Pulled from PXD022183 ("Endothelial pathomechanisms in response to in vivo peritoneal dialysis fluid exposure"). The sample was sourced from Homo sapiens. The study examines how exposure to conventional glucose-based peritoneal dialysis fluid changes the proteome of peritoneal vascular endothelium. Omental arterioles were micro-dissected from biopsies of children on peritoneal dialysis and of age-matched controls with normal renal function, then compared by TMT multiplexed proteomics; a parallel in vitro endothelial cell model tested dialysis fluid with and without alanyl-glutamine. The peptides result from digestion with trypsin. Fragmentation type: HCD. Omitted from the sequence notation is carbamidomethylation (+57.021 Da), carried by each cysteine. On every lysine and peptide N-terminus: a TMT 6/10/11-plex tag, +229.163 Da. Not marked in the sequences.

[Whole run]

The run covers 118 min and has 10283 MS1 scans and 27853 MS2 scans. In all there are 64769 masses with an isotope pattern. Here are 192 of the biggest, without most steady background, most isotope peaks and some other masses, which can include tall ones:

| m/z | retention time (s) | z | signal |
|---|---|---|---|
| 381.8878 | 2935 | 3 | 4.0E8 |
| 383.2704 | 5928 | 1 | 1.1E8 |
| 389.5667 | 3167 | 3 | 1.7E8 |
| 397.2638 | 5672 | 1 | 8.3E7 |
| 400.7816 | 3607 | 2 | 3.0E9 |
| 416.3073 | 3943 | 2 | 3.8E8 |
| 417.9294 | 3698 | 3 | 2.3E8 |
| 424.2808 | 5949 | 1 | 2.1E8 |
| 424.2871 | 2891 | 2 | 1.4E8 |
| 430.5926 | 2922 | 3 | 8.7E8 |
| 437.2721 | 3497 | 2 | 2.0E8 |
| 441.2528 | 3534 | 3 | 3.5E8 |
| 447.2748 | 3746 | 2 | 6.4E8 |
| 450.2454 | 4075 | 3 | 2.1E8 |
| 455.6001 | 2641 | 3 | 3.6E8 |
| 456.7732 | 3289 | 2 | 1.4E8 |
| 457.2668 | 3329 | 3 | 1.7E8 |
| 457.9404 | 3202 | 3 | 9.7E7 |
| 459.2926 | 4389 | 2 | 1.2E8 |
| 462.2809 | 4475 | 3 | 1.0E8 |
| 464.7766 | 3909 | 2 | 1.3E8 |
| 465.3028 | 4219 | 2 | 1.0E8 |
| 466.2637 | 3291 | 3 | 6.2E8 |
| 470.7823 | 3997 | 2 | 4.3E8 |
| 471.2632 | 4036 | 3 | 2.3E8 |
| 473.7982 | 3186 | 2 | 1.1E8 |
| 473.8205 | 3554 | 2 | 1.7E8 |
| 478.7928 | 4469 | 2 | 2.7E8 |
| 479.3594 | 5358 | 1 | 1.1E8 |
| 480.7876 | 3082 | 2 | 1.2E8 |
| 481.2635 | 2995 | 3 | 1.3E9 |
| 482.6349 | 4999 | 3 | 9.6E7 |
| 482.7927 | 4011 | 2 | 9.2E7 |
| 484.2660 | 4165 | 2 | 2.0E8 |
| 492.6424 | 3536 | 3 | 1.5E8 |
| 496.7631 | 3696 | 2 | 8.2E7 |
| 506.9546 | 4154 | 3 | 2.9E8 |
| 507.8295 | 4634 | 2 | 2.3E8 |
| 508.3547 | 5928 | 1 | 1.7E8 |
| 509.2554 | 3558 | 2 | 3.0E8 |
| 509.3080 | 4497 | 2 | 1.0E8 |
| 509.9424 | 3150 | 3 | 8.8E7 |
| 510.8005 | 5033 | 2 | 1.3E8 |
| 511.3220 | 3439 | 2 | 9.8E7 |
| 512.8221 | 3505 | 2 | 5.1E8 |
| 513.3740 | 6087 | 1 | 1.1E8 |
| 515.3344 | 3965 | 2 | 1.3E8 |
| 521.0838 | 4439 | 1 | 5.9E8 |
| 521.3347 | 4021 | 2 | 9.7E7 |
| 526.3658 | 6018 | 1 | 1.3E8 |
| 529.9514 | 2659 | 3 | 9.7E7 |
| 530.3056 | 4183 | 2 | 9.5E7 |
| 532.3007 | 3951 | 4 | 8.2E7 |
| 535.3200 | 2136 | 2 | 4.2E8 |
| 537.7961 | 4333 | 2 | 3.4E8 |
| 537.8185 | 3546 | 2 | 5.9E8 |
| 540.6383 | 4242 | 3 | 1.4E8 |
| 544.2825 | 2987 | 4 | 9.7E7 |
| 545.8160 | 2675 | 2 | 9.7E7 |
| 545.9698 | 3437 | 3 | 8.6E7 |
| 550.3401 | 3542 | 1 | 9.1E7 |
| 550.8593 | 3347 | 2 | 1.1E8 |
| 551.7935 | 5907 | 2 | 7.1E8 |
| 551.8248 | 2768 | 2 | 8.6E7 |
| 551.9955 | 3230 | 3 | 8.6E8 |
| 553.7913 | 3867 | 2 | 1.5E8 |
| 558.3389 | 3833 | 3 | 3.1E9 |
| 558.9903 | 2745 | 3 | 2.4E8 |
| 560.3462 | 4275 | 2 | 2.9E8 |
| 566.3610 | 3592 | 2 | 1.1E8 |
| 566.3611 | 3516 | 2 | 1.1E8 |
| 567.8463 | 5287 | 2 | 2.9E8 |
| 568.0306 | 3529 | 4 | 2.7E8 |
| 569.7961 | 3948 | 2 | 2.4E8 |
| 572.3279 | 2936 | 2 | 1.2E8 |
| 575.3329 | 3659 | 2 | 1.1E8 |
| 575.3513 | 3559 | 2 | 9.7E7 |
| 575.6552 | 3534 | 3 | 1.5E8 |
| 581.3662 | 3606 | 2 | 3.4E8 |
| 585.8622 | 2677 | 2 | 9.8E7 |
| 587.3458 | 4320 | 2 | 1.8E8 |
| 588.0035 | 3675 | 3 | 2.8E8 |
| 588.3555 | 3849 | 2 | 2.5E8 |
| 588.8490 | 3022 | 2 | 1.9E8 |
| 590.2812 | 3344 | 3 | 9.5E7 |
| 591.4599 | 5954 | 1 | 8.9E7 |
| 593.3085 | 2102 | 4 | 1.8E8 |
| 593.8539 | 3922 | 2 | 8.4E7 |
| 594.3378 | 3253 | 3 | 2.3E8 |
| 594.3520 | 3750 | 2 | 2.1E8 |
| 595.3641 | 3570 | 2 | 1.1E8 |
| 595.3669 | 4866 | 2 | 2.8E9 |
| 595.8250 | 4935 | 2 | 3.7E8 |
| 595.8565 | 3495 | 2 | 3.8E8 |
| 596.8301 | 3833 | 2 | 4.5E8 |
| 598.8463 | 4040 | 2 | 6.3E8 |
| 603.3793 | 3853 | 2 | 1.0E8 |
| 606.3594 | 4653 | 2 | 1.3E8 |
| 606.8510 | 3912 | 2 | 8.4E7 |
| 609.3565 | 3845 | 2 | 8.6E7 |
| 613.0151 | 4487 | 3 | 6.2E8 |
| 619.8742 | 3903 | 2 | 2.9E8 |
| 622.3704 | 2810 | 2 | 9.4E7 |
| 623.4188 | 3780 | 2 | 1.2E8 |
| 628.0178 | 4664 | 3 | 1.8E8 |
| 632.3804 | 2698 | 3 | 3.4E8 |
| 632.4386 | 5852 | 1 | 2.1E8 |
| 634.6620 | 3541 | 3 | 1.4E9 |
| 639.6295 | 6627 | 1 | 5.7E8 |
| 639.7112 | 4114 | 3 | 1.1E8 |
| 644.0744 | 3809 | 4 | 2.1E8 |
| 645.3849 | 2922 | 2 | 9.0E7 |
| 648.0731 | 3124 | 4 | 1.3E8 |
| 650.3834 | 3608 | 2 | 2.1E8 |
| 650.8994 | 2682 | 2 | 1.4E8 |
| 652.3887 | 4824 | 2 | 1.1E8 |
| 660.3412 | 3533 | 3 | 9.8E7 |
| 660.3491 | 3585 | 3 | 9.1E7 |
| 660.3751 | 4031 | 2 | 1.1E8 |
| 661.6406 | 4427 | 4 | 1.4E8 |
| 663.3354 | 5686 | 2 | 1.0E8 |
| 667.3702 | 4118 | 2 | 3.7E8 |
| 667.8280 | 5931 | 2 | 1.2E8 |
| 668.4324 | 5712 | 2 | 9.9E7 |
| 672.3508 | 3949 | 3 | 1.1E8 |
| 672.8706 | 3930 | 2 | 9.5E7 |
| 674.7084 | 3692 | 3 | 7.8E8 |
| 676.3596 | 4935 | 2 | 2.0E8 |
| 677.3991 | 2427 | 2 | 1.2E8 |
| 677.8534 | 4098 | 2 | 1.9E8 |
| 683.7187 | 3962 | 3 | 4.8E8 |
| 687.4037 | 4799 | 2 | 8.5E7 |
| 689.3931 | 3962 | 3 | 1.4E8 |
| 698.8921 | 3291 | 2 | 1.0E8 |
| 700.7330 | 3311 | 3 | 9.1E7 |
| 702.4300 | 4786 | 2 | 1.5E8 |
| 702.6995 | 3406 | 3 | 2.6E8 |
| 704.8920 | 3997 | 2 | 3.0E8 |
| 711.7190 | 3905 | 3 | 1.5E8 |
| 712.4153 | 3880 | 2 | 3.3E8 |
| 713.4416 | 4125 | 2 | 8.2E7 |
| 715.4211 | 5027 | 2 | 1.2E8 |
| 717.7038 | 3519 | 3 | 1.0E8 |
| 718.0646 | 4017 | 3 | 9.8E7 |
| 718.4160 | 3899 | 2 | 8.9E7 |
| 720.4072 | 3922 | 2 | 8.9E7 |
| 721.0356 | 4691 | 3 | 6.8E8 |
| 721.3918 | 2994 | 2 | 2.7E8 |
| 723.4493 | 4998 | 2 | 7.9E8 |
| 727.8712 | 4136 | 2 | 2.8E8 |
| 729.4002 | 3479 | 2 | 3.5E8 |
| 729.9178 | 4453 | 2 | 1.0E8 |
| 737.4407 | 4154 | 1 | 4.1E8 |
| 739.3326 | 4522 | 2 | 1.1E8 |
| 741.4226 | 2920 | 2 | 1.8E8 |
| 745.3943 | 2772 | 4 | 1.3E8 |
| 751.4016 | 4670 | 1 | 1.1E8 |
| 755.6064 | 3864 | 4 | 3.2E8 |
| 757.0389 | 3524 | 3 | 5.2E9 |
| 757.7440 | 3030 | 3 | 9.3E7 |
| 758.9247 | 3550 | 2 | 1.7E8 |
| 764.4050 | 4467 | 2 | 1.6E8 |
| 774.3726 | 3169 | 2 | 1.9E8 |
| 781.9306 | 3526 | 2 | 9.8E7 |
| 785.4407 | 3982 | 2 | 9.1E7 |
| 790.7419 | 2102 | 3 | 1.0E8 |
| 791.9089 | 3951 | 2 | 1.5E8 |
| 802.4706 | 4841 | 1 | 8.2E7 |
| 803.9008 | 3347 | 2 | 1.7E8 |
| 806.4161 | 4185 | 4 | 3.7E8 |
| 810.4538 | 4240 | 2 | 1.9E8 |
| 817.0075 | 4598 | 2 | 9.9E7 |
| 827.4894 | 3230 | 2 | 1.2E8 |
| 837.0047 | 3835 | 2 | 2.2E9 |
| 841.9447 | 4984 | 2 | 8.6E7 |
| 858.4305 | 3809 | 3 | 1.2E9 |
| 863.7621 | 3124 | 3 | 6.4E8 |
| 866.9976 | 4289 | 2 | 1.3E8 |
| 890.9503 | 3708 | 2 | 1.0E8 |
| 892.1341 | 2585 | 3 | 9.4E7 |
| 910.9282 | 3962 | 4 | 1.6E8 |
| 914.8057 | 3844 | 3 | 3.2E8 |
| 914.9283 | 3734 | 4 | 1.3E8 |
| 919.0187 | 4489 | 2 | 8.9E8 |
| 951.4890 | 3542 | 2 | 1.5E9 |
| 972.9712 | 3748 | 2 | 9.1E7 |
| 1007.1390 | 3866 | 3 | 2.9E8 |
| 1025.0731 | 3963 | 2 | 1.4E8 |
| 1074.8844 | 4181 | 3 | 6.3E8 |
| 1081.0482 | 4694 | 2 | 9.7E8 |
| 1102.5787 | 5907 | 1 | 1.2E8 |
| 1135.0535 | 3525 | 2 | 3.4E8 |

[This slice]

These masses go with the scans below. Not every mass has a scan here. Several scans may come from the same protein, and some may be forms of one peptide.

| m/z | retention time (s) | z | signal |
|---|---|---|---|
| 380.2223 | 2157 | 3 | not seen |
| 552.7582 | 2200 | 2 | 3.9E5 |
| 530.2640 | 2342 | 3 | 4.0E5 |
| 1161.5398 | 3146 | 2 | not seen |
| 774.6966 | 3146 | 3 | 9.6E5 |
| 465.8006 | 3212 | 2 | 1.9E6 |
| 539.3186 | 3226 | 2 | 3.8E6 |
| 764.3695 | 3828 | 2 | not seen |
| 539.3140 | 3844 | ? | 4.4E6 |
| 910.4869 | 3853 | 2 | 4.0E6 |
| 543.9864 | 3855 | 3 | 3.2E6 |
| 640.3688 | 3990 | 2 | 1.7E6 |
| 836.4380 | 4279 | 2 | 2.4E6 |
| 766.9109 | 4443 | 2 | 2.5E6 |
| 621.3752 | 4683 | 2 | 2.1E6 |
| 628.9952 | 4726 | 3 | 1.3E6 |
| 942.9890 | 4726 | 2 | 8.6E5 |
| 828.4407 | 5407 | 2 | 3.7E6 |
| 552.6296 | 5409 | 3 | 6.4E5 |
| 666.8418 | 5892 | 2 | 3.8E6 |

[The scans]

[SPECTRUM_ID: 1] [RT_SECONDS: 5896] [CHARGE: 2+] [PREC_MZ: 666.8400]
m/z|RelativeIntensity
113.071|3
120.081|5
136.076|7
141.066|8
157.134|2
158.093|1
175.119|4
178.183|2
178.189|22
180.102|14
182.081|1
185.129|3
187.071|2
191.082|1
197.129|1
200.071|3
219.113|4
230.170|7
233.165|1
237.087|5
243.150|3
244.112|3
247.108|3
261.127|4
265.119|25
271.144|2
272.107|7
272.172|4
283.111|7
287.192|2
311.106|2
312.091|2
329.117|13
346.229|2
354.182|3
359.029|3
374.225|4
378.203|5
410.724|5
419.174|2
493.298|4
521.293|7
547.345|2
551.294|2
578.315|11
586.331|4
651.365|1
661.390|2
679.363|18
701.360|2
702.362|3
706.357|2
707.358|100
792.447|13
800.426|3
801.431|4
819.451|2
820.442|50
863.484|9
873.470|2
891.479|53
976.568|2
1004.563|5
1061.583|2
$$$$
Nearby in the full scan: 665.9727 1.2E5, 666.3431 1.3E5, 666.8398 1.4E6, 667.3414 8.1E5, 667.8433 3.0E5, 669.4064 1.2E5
Fragment matches:
* 182.08 = y1 +Y
* 329.12 = y2 +M[Oxidation]
* 287.19 = b1 +G
* 374.23 = b2 +S
* 521.29 = b3 +F
* 578.32 = b4 +G
* 707.36 = b5 +E
* 820.44 = b6 +L
* 891.48 = b7 +A
* 1004.56 = b8 +L
* 265.12 = y2-CH4SO
* 311.11 = y2-H2O
* 378.20 = y3-CH4SO
* 873.47 = b7-H2O
* 346.23 = a2
* 493.30 = a3
* 679.36 = a5
* 792.45 = a6
* 863.48 = a7
* 976.57 = a8
* 157.13 = int(LA-CO)
* 185.13 = int(LA)
* 187.07 = int(GE)
* 261.13 = int(LM[Oxidation])
* 120.08 = F immonium
* 136.08 = Y immonium
* 230.17 = cleaved tag
Top candidate: GSFGELALM[Oxidation]Y
Conf.: 0.99
Protein: cAMP-dependent protein kinase type II-alpha regulatory subunit (PRKAR2A, P13861) (or a close relative)

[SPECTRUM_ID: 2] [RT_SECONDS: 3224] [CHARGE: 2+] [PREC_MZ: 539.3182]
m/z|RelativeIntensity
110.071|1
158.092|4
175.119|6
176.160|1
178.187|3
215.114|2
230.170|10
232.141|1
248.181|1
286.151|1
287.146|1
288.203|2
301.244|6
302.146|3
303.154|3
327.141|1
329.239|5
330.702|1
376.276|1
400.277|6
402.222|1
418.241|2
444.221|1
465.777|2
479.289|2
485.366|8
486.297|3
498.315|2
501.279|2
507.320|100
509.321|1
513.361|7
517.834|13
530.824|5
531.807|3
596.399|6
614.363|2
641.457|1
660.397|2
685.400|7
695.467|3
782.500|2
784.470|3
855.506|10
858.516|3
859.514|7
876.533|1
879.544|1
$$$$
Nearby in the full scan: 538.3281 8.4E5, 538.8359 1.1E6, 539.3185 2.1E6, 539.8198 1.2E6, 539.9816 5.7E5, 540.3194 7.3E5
Fragment matches:
* 175.12 = y1 +R
* 232.14 = y2 +G
* 418.24 = y4 +VS
* 329.24 = b1 +V
* 400.28 = b2 +A
* 513.36 = b3 +I
* 660.40 = b4 +M[Oxidation]
* 158.09 = y1-NH3
* 215.11 = y2-NH3
* 302.15 = y3-NH3
* 501.28 = y5-CH4SO
* 614.36 = y6-CH4SO
* 685.40 = y7-CH4SO
* 596.40 = b4-CH4SO
* 695.47 = b5-CH4SO
* 782.50 = b6-CH4SO
* 301.24 = a1
* 485.37 = a3
* 507.32 = p-CH4SO++
* 230.17 = cleaved tag
Top candidate: VAIM[Oxidation]VSGR
Conf.: 0.99
Protein: ABC-type organic anion transporter ABCA8 (ABCA8, O94911) (or a close relative)

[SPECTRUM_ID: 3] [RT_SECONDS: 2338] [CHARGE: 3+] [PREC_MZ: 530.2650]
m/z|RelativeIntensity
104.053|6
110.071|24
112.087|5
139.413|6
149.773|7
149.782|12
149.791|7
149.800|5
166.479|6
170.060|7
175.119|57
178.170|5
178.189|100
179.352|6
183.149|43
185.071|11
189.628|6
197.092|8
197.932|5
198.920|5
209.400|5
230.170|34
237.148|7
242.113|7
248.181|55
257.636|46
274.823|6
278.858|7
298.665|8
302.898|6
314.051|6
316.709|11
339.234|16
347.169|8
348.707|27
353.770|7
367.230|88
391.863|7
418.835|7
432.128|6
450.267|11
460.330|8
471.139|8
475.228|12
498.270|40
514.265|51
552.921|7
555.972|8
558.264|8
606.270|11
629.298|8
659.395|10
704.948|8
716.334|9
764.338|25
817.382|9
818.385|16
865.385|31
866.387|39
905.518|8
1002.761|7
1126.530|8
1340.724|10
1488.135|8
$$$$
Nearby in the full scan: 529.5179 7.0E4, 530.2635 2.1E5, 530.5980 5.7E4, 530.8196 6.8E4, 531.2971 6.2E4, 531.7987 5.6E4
Fragment matches:
* 175.12 = y1 +R
* 347.17 = y3 +GD
* 475.23 = y4 +Q
* 606.27 = y5 +M
* 764.34 = y7 +SA
* 865.39 = y8 +T
* 367.23 = b1 +H
* 514.27 = b2 +M[Oxidation]
* 257.64 = b2++
* 450.27 = b2-CH4SO
* 339.23 = a1
* 104.05 = M immonium
* 110.07 = H immonium
* 112.09 = R-NH3 immonium
* 230.17 = cleaved tag
Top candidate: HM[Oxidation]PITSAMQGDR
Conf.: 0.95
Protein: Selenocysteine-specific elongation factor (EEFSEC, P57772)

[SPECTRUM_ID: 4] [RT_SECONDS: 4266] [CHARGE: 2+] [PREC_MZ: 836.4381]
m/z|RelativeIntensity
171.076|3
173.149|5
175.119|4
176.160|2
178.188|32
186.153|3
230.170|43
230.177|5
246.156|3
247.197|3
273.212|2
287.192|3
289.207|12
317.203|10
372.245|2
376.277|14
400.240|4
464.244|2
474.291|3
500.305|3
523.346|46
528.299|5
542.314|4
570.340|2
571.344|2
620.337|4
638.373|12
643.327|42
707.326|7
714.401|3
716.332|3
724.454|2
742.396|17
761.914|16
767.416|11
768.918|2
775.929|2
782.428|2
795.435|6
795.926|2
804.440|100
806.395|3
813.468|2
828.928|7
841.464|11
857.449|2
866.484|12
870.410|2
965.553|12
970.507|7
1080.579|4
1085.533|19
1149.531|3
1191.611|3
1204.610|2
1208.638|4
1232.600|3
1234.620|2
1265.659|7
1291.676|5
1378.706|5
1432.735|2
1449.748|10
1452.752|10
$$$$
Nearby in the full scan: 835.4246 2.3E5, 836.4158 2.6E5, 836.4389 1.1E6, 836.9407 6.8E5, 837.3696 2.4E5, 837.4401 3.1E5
Fragment matches:
* 376.28 = y1 +K
* 523.35 = y2 +F
* 638.37 = y3 +D
* 767.42 = y4 +E
* 866.48 = y5 +V
* 965.55 = y6 +V
* 1080.58 = y7 +D
* 1208.64 = y8 +Q
* 317.20 = b1 +S
* 464.24 = b2 +M[Oxidation]
* 707.33 = b4 +QD
* 806.40 = b5 +V
* 1149.53 = b8 +VED
* 1191.61 = y8-NH3
* 1291.68 = y9-CH4SO
* 400.24 = b2-CH4SO
* 528.30 = b3-CH4SO
* 643.33 = b4-CH4SO
* 742.40 = b5-CH4SO
* 841.46 = b6-CH4SO
* 970.51 = b7-CH4SO
* 1085.53 = b8-CH4SO
* 1232.60 = b9-CH4SO
* 289.21 = a1
* 804.44 = p-CH4SO++
* 230.17 = cleaved tag
Top candidate: SM[Oxidation]QDVVEDFK
Conf.: 0.99
Protein: Keratin, type II cytoskeletal 7 (KRT7, P08729) (or a close relative)

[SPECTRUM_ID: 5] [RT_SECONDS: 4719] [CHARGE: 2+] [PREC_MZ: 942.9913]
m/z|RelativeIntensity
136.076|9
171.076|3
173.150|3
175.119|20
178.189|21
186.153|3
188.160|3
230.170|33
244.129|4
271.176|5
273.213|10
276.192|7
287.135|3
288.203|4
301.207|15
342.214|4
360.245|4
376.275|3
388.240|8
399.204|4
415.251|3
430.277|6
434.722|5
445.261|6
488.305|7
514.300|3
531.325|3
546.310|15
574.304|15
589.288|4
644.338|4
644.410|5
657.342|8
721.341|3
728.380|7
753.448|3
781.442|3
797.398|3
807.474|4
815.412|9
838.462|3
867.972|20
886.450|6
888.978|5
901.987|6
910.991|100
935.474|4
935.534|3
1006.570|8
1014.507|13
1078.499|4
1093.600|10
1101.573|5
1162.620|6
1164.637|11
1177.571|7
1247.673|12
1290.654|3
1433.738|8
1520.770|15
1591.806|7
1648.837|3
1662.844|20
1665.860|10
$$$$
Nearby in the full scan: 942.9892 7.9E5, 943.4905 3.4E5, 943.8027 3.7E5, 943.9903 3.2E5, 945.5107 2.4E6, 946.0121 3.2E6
Fragment matches:
* 175.12 = y1 +R
* 288.20 = y2 +L
* 430.28 = y4 +AA
* 531.33 = y5 +T
* 644.41 = y6 +I
* 807.47 = y7 +Y
* 935.53 = y8 +Q
* 1006.57 = y9 +A
* 1093.60 = y10 +S
* 1164.64 = y11 +A
* 301.21 = b1 +A
* 388.24 = b2 +S
* 445.26 = b3 +G
* 574.30 = b4 +E
* 721.34 = b5 +M[Oxidation]
* 1078.50 = b9
* 271.18 = y2-NH3
* 342.21 = y3-NH3
* 514.30 = y5-NH3
* 1247.67 = y12-CH4SO
* 1433.74 = y14-CH4SO
* 1520.77 = y15-CH4SO
* 657.34 = b5-CH4SO
* 728.38 = b6-CH4SO
* 815.41 = b7-CH4SO
* 886.45 = b8-CH4SO
* 1014.51 = b9-CH4SO
* 1177.57 = b10-CH4SO
* 1290.65 = b11-CH4SO
* 273.21 = a1
* 360.25 = a2
* 546.31 = a4
* 910.99 = p-CH4SO++
* 244.13 = int(TAA)
* 287.14 = int(SAQ)
* 136.08 = Y immonium
* 230.17 = cleaved tag
Top candidate: ASGEM[Oxidation]ASAQYITAALR
Conf.: 0.99
Protein: Ubiquitin carboxyl-terminal hydrolase 14 (USP14, P54578)

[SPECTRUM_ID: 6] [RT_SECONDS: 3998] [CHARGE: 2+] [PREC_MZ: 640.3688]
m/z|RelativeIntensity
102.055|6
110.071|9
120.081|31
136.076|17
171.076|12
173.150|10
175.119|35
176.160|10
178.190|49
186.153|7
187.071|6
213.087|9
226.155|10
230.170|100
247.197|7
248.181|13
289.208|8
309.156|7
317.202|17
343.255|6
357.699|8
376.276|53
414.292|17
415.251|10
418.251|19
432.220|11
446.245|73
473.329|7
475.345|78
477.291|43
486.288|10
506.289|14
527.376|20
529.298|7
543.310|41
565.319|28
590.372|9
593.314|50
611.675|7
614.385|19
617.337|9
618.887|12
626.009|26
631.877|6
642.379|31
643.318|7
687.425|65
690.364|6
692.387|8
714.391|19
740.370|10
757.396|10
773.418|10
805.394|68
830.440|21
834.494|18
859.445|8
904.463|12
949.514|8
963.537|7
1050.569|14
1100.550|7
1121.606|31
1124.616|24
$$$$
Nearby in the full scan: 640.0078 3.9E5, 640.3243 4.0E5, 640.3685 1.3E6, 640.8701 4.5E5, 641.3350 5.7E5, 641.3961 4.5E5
Fragment matches:
* 376.28 = y1 +K
* 475.35 = y2 +V
* 590.37 = y3 +D
* 687.43 = y4 +P
* 834.49 = y5 +F
* 963.54 = y6 +E
* 317.20 = b1 +S
* 446.25 = b2 +E
* 593.31 = b3 +F
* 690.36 = b4 +P
* 805.39 = b5 +D
* 904.46 = b6 +V
* 289.21 = a1
* 418.25 = a2
* 565.32 = a3
* 213.09 = int(PD)
* 102.06 = E immonium
* 120.08 = F immonium
* 230.17 = cleaved tag
Top candidate: SEFPDVK
Conf.: 0.99
Protein: Signal peptide peptidase-like 2A (SPPL2A, Q8TCT8)

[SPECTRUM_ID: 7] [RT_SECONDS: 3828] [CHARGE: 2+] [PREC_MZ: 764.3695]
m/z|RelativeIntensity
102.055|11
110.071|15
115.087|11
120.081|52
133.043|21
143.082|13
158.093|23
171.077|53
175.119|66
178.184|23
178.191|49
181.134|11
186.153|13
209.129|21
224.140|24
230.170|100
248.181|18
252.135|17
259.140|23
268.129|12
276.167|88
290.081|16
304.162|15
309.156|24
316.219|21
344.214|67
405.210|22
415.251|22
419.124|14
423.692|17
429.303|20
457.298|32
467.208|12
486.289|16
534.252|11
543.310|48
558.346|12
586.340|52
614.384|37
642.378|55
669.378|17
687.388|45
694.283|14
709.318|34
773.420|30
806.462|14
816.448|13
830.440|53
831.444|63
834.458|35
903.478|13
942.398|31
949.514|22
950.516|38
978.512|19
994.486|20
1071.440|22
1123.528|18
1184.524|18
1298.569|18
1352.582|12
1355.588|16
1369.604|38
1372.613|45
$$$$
Fragment matches:
* 175.12 = y1 +R
* 276.17 = y2 +T
* 405.21 = y3 +E
* 534.25 = y4 +E
* 694.28 = y5 +C
* 942.40 = y7 +TF
* 1071.44 = y8 +E
* 1184.52 = y9 +L
* 344.21 = b1 +N
* 457.30 = b2 +L
* 586.34 = b3 +E
* 687.39 = b4 +T
* 834.46 = b5 +F
* 994.49 = b6 +C
* 1123.53 = b7 +E
* 158.09 = y1-NH3
* 259.14 = y2-NH3
* 669.38 = b4-H2O
* 816.45 = b5-H2O
* 316.22 = a1
* 429.30 = a2
* 558.35 = a3
* 806.46 = a5
* 419.12 = int(CEE)
* 102.06 = E immonium
* 120.08 = F immonium
* 133.04 = C(cam) immonium
* 230.17 = cleaved tag
Top candidate: NLETFCEETR
Conf.: 0.99
Protein: Leucine--tRNA ligase, cytoplasmic (LARS1, Q9P2J5)

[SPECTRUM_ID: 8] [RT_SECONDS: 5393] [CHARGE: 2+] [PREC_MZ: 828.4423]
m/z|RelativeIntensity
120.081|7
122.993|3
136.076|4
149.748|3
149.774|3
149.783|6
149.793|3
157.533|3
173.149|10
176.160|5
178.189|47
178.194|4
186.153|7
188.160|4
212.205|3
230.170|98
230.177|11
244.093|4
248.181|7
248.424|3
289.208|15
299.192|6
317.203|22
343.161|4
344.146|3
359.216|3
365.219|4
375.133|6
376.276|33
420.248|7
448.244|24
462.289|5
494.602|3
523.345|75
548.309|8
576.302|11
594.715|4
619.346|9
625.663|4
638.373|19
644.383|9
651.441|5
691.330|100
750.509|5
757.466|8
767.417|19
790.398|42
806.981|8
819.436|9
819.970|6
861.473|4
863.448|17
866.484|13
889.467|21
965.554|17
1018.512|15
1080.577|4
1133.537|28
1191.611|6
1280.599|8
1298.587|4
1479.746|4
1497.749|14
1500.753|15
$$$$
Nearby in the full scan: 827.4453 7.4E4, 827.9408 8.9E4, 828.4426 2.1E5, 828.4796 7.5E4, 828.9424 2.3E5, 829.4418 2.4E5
Against scan 4, this peptide measures about 15.99 Da lighter. The peaks in common include scan 4's b1, y1, y2, y3, y4, y5, y6 and y7. Shifted by that mass: that scan's b2 to 448.24, b4 to 691.33, b5 to 790.40, b8 to 1133.54.
Fragment matches:
* 376.28 = y1 +K
* 523.35 = y2 +F
* 638.37 = y3 +D
* 767.42 = y4 +E
* 866.48 = y5 +V
* 965.55 = y6 +V
* 1080.58 = y7 +D
* 317.20 = b1 +S
* 448.24 = b2 +M
* 576.30 = b3 +Q
* 691.33 = b4 +D
* 790.40 = b5 +V
* 889.47 = b6 +V
* 1018.51 = b7 +E
* 1133.54 = b8 +D
* 1280.60 = b9 +F
* 1191.61 = y8-NH3
* 289.21 = a1
* 420.25 = a2
* 548.31 = a3
* 861.47 = a6
* 819.44 = p-H2O++
* 244.09 = int(QD)
* 343.16 = int(QDV)
* 344.15 = int(VED)
* 375.13 = int(MQD)
* 120.08 = F immonium
* 230.17 = cleaved tag
Top candidate: SMQDVVEDFK
Conf.: 0.99
Protein: Keratin, type II cytoskeletal 7 (KRT7, P08729) (or a close relative)

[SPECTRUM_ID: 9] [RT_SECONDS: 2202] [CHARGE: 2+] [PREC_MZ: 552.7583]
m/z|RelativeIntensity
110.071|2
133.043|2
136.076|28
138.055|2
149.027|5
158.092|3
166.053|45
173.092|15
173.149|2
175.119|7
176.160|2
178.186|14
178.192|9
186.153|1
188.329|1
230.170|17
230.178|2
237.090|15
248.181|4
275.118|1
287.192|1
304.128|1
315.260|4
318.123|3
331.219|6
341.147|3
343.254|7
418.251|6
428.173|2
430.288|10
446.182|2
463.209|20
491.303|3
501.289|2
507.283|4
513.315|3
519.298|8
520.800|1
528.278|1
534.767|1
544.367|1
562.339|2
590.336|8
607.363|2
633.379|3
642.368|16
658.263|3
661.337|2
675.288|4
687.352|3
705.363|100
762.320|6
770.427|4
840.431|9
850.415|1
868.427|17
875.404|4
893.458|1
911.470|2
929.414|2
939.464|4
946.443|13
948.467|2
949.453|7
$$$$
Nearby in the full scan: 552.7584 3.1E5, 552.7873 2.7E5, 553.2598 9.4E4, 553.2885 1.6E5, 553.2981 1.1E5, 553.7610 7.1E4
Fragment matches:
* 166.05 = y1 +M[Oxidation]
* 237.09 = y2 +A
* 331.22 = b1 +T
* 418.25 = b2 +S
* 519.30 = b3 +T
* 590.34 = b4 +A
* 705.36 = b5 +D
* 868.43 = b6 +Y
* 939.46 = b7 +A
* 173.09 = y2-CH4SO
* 501.29 = b3-H2O
* 687.35 = b5-H2O
* 850.42 = b6-H2O
* 491.30 = a3
* 562.34 = a4
* 840.43 = a6
* 911.47 = a7
* 136.08 = Y immonium
* 230.17 = cleaved tag
Top candidate: TSTADYAM[Oxidation]
Conf.: 0.99
Protein: Fibrinogen gamma chain (FGG, P02679)

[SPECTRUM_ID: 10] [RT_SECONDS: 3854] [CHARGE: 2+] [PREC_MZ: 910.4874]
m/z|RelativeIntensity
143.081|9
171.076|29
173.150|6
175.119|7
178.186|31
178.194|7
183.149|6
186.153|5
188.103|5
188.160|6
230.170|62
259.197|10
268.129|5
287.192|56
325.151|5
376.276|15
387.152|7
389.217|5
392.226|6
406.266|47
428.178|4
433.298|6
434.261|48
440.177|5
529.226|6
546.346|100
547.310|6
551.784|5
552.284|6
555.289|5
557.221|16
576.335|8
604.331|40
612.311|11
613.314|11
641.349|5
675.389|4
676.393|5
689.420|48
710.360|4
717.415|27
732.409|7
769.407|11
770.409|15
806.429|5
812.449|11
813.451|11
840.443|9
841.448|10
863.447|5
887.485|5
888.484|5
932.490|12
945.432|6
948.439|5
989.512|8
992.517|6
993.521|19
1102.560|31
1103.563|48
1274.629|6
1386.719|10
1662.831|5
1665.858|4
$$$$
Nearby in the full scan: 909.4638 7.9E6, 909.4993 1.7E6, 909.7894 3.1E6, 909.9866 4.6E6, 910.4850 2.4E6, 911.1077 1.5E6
Fragment matches: no assignments
Top candidate: no reliable match

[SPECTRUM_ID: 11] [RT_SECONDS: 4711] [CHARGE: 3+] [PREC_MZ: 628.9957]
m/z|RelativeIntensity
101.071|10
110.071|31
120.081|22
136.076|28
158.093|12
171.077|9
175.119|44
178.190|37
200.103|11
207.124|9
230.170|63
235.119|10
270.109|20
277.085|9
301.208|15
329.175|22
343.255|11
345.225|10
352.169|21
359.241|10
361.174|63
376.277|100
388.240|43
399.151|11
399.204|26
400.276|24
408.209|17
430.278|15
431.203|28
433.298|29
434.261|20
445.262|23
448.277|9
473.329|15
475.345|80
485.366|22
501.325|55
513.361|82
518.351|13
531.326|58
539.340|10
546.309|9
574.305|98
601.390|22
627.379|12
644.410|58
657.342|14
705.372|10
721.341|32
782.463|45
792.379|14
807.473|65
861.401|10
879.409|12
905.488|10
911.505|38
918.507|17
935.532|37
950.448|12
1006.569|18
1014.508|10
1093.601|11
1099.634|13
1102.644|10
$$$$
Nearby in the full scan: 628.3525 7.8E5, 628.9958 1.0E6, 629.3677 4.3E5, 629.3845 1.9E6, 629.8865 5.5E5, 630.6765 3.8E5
The same neutral mass as scan 5, at another charge and at about the same time. Recurring here: that scan's y1, y4, y5, y6, y7, y8, y9 and y10.
Fragment matches:
* 175.12 = y1 +R
* 359.24 = y3 +AL
* 430.28 = y4 +A
* 531.33 = y5 +T
* 644.41 = y6 +I
* 807.47 = y7 +Y
* 935.53 = y8 +Q
* 1006.57 = y9 +A
* 1093.60 = y10 +S
* 301.21 = b1 +A
* 388.24 = b2 +S
* 445.26 = b3 +G
* 574.31 = b4 +E
* 721.34 = b5 +M[Oxidation]
* 792.38 = b6 +A
* 879.41 = b7 +S
* 950.45 = b8 +A
* 158.09 = y1-NH3
* 627.38 = y6-NH3
* 918.51 = y8-NH3
* 657.34 = b5-CH4SO
* 861.40 = b7-H2O
* 1014.51 = b9-CH4SO
* 546.31 = a4
* 101.07 = Q immonium
* 136.08 = Y immonium
* 230.17 = cleaved tag
Top candidate: ASGEM[Oxidation]ASAQYITAALR
Conf.: 0.99
Protein: Ubiquitin carboxyl-terminal hydrolase 14 (USP14, P54578)

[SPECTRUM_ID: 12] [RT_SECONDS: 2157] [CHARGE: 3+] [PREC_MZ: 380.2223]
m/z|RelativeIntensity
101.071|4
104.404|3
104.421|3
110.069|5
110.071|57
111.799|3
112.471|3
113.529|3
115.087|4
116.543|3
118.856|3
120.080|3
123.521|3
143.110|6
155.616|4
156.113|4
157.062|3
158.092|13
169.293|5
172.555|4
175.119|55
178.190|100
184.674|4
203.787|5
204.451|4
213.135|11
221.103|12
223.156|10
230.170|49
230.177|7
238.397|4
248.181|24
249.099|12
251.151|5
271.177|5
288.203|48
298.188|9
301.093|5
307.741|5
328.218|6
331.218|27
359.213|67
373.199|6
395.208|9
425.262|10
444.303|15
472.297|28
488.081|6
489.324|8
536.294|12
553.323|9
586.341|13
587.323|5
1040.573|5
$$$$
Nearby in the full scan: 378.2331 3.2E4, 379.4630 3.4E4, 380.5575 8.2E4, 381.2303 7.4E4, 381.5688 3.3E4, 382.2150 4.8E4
Fragment matches:
* 175.12 = y1 +R
* 288.20 = y2 +L
* 425.26 = y3 +H
* 213.14 = y3++
* 553.32 = y4 +Q
* 359.21 = b1 +E
* 472.30 = b2 +L
* 586.34 = b3 +N
* 158.09 = y1-NH3
* 271.18 = y2-NH3
* 536.29 = y4-NH3
* 331.22 = a1
* 444.30 = a2
* 223.16 = int(HL-CO)
* 251.15 = int(HL)
* 101.07 = Q immonium
* 110.07 = H immonium
* 230.17 = cleaved tag
Top candidate: ELNQHLR
Conf.: 0.90
Protein: Transcription factor MafG (MAFG, O15525) (or a close relative)

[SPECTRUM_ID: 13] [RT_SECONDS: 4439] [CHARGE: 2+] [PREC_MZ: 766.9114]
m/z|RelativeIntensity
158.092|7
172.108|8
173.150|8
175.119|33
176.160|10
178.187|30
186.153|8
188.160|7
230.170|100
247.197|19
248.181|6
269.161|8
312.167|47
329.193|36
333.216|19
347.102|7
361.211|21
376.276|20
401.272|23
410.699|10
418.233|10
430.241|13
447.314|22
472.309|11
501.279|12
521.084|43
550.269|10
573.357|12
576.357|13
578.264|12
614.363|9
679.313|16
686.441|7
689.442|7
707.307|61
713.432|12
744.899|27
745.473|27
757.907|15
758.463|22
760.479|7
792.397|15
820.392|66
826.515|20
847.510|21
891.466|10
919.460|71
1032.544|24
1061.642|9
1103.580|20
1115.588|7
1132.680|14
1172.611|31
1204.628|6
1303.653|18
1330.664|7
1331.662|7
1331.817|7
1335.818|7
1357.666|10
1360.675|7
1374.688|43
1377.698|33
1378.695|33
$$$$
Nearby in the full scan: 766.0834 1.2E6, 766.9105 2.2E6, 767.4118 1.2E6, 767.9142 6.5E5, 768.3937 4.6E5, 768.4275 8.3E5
Fragment matches:
* 175.12 = y1 +R
* 329.19 = y3 +PG
* 430.24 = y4 +T
* 501.28 = y5 +A
* 614.36 = y6 +I
* 713.43 = y7 +V
* 826.52 = y8 +I
* 1115.59 = y10 +CE
* 1172.61 = y11 +G
* 361.21 = b1 +M
* 418.23 = b2 +G
* 578.26 = b3 +C
* 707.31 = b4 +E
* 820.39 = b5 +I
* 919.46 = b6 +V
* 1032.54 = b7 +I
* 1103.58 = b8 +A
* 1204.63 = b9 +T
* 158.09 = y1-NH3
* 312.17 = y3-NH3
* 333.22 = a1
* 550.27 = a3
* 679.31 = a4
* 792.40 = a5
* 891.47 = a6
* 757.91 = p-H2O++
* 347.10 = int(GCE)
* 230.17 = cleaved tag
Top candidate: MGCEIVIATPGR
Conf.: 0.99
Protein: Probable ATP-dependent RNA helicase DDX23 (DDX23, Q9BUQ8)

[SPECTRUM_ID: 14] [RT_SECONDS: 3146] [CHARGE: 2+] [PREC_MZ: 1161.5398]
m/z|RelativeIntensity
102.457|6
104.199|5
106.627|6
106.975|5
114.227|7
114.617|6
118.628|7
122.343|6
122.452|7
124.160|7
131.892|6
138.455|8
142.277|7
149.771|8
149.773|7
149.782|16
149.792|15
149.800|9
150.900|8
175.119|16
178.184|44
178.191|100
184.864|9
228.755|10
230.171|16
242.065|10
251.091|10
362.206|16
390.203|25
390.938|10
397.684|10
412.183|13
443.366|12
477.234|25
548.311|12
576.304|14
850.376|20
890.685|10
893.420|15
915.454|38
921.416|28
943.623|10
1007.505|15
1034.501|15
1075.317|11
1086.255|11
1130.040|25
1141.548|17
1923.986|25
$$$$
Fragment matches:
* 175.12 = y1 +R
* 915.45 = y8
* 1141.55 = y10 +PE
* 390.20 = b1 +C
* 477.23 = b2 +S
* 576.30 = b3 +V
* 850.38 = b6 +CGG
* 921.42 = b7 +A
* 1034.50 = b8 +I
* 362.21 = a1
* 548.31 = a3
* 893.42 = a7
* 412.18 = int(EPGQ)
* 230.17 = cleaved tag
Top candidate: CSVCGGAIM[Oxidation]PEPGQEETVR
Conf.: 0.99
Protein: Thyroid receptor-interacting protein 6 (TRIP6, Q15654)

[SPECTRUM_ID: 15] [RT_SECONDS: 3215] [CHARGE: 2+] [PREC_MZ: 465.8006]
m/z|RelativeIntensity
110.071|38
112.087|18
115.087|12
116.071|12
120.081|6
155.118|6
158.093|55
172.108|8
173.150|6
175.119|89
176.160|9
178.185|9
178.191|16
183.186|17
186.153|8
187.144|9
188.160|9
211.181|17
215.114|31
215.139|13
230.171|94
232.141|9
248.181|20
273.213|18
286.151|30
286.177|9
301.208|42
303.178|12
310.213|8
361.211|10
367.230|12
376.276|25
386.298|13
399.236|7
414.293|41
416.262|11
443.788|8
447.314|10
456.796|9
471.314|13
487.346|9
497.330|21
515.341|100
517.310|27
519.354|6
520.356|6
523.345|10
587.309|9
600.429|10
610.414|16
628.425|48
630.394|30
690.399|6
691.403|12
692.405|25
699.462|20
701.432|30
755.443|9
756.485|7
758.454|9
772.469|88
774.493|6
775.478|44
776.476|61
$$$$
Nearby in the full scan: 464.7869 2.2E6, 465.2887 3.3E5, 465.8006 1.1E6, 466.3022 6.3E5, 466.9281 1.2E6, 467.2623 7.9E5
Fragment matches:
* 175.12 = y1 +R
* 232.14 = y2 +G
* 303.18 = y3 +A
* 416.26 = y4 +I
* 517.31 = y5 +T
* 630.39 = y6 +I
* 301.21 = b1 +A
* 414.29 = b2 +I
* 515.34 = b3 +T
* 628.43 = b4 +I
* 699.46 = b5 +A
* 756.49 = b6 +G
* 158.09 = y1-NH3
* 215.11 = y2-NH3
* 286.15 = y3-NH3
* 399.24 = y4-NH3
* 497.33 = b3-H2O
* 610.41 = b4-H2O
* 273.21 = a1
* 386.30 = a2
* 487.35 = a3
* 600.43 = a4
* 456.80 = p-H2O++
* 187.14 = int(IT-CO)
* 215.14 = int(IT)
* 286.18 = int(TIA)
* 112.09 = R-NH3 immonium
* 230.17 = cleaved tag
Top candidate: AITIAGR
Conf.: 0.99
Protein: Dihydropyrimidinase-related protein 1 (CRMP1, Q14194)

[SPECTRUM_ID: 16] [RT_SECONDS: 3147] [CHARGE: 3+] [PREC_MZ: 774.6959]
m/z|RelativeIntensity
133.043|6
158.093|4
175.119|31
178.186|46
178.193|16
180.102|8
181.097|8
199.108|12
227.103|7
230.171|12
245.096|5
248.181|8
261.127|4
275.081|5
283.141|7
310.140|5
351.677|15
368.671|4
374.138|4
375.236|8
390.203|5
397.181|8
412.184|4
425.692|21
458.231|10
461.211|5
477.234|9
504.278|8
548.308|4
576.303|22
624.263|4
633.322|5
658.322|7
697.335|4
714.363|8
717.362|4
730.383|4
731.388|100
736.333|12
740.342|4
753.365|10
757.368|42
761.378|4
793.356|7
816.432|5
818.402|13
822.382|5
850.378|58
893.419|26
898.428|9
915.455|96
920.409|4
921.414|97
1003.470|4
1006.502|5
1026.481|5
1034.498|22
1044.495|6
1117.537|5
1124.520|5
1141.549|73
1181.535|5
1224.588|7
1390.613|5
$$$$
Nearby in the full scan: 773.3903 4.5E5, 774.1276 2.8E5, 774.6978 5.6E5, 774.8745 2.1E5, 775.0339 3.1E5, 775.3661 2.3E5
Same neutral mass as scan 14, in a different charge state and at about the same time. The peaks in common include that scan's b2, b3, b6, b7, b8, y1, y8 and y10.
Fragment matches:
* 175.12 = y1 +R
* 375.24 = y3 +TV
* 504.28 = y4 +E
* 633.32 = y5 +E
* 761.38 = y6 +Q
* 818.40 = y7 +G
* 915.46 = y8 +P
* 458.23 = y8++
* 1044.50 = y9 +E
* 1141.55 = y10 +P
* 390.20 = b1 +C
* 477.23 = b2 +S
* 576.30 = b3 +V
* 736.33 = b4 +C
* 793.36 = b5 +G
* 850.38 = b6 +G
* 921.41 = b7 +A
* 1034.50 = b8 +I
* 1181.54 = b9 +M[Oxidation]
* 158.09 = y1-NH3
* 898.43 = y8-NH3
* 1026.48 = y9-H2O
* 1124.52 = y10-NH3
* 1224.59 = y11-CH4SO
* 1117.54 = b9-CH4SO
* 548.31 = a3
* 822.38 = a6
* 893.42 = a7
* 1006.50 = a8
* 753.37 = p-CH4SO+++
* 199.11 = int(PE-CO)
* 227.10 = int(PE)
* 245.10 = int(M[Oxidation]P)
* 261.13 = int(IM[Oxidation])
* 275.08 = int(CGG)
* 283.14 = int(PGQ)
* 374.14 = int(M[Oxidation]PE)
* 412.18 = int(EPGQ)
* 133.04 = C(cam) immonium
* 230.17 = cleaved tag
Top candidate: CSVCGGAIM[Oxidation]PEPGQEETVR
Conf.: 0.99
Protein: Thyroid receptor-interacting protein 6 (TRIP6, Q15654)

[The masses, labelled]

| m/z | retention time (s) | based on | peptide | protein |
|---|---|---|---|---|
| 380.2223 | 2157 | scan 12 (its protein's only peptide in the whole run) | ELNQHLR | MAFG (or a close relative) (rests on one peptide) |
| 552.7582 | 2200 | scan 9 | TSTADYAM[Oxidation] | FGG |
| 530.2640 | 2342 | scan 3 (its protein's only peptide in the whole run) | HM[Oxidation]PITSAMQGDR | EEFSEC (rests on one peptide) |
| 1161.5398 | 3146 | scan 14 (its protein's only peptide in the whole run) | CSVCGGAIM[Oxidation]PEPGQEETVR | TRIP6 (rests on one peptide) |
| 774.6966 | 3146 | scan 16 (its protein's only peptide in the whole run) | CSVCGGAIM[Oxidation]PEPGQEETVR | TRIP6 (rests on one peptide) |
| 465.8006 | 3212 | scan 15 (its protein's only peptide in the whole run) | AITIAGR | CRMP1 (rests on one peptide) |
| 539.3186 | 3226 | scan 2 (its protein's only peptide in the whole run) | VAIM[Oxidation]VSGR | ABCA8 (or a close relative) (rests on one peptide) |
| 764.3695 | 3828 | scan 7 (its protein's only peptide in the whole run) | NLETFCEETR | LARS1 (rests on one peptide) |
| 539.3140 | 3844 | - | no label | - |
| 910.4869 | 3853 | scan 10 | no label | - |
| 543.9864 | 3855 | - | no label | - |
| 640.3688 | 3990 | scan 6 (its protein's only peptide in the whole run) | SEFPDVK | SPPL2A (rests on one peptide) |
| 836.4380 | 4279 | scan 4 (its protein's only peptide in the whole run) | SM[Oxidation]QDVVEDFK | KRT7 (or a close relative) (rests on one peptide) |
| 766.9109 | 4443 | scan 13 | MGCEIVIATPGR | DDX23 |
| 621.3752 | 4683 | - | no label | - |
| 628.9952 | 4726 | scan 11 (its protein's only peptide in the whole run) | ASGEM[Oxidation]ASAQYITAALR | USP14 (rests on one peptide) |
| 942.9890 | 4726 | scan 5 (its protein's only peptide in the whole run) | ASGEM[Oxidation]ASAQYITAALR | USP14 (rests on one peptide) |
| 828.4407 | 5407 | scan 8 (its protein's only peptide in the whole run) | SMQDVVEDFK | KRT7 (or a close relative) (rests on one peptide) |
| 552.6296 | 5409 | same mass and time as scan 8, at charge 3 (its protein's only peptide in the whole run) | SMQDVVEDFK | KRT7 (or a close relative) (rests on one peptide) |
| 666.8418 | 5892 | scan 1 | GSFGELALM[Oxidation]Y | PRKAR2A (or a close relative) |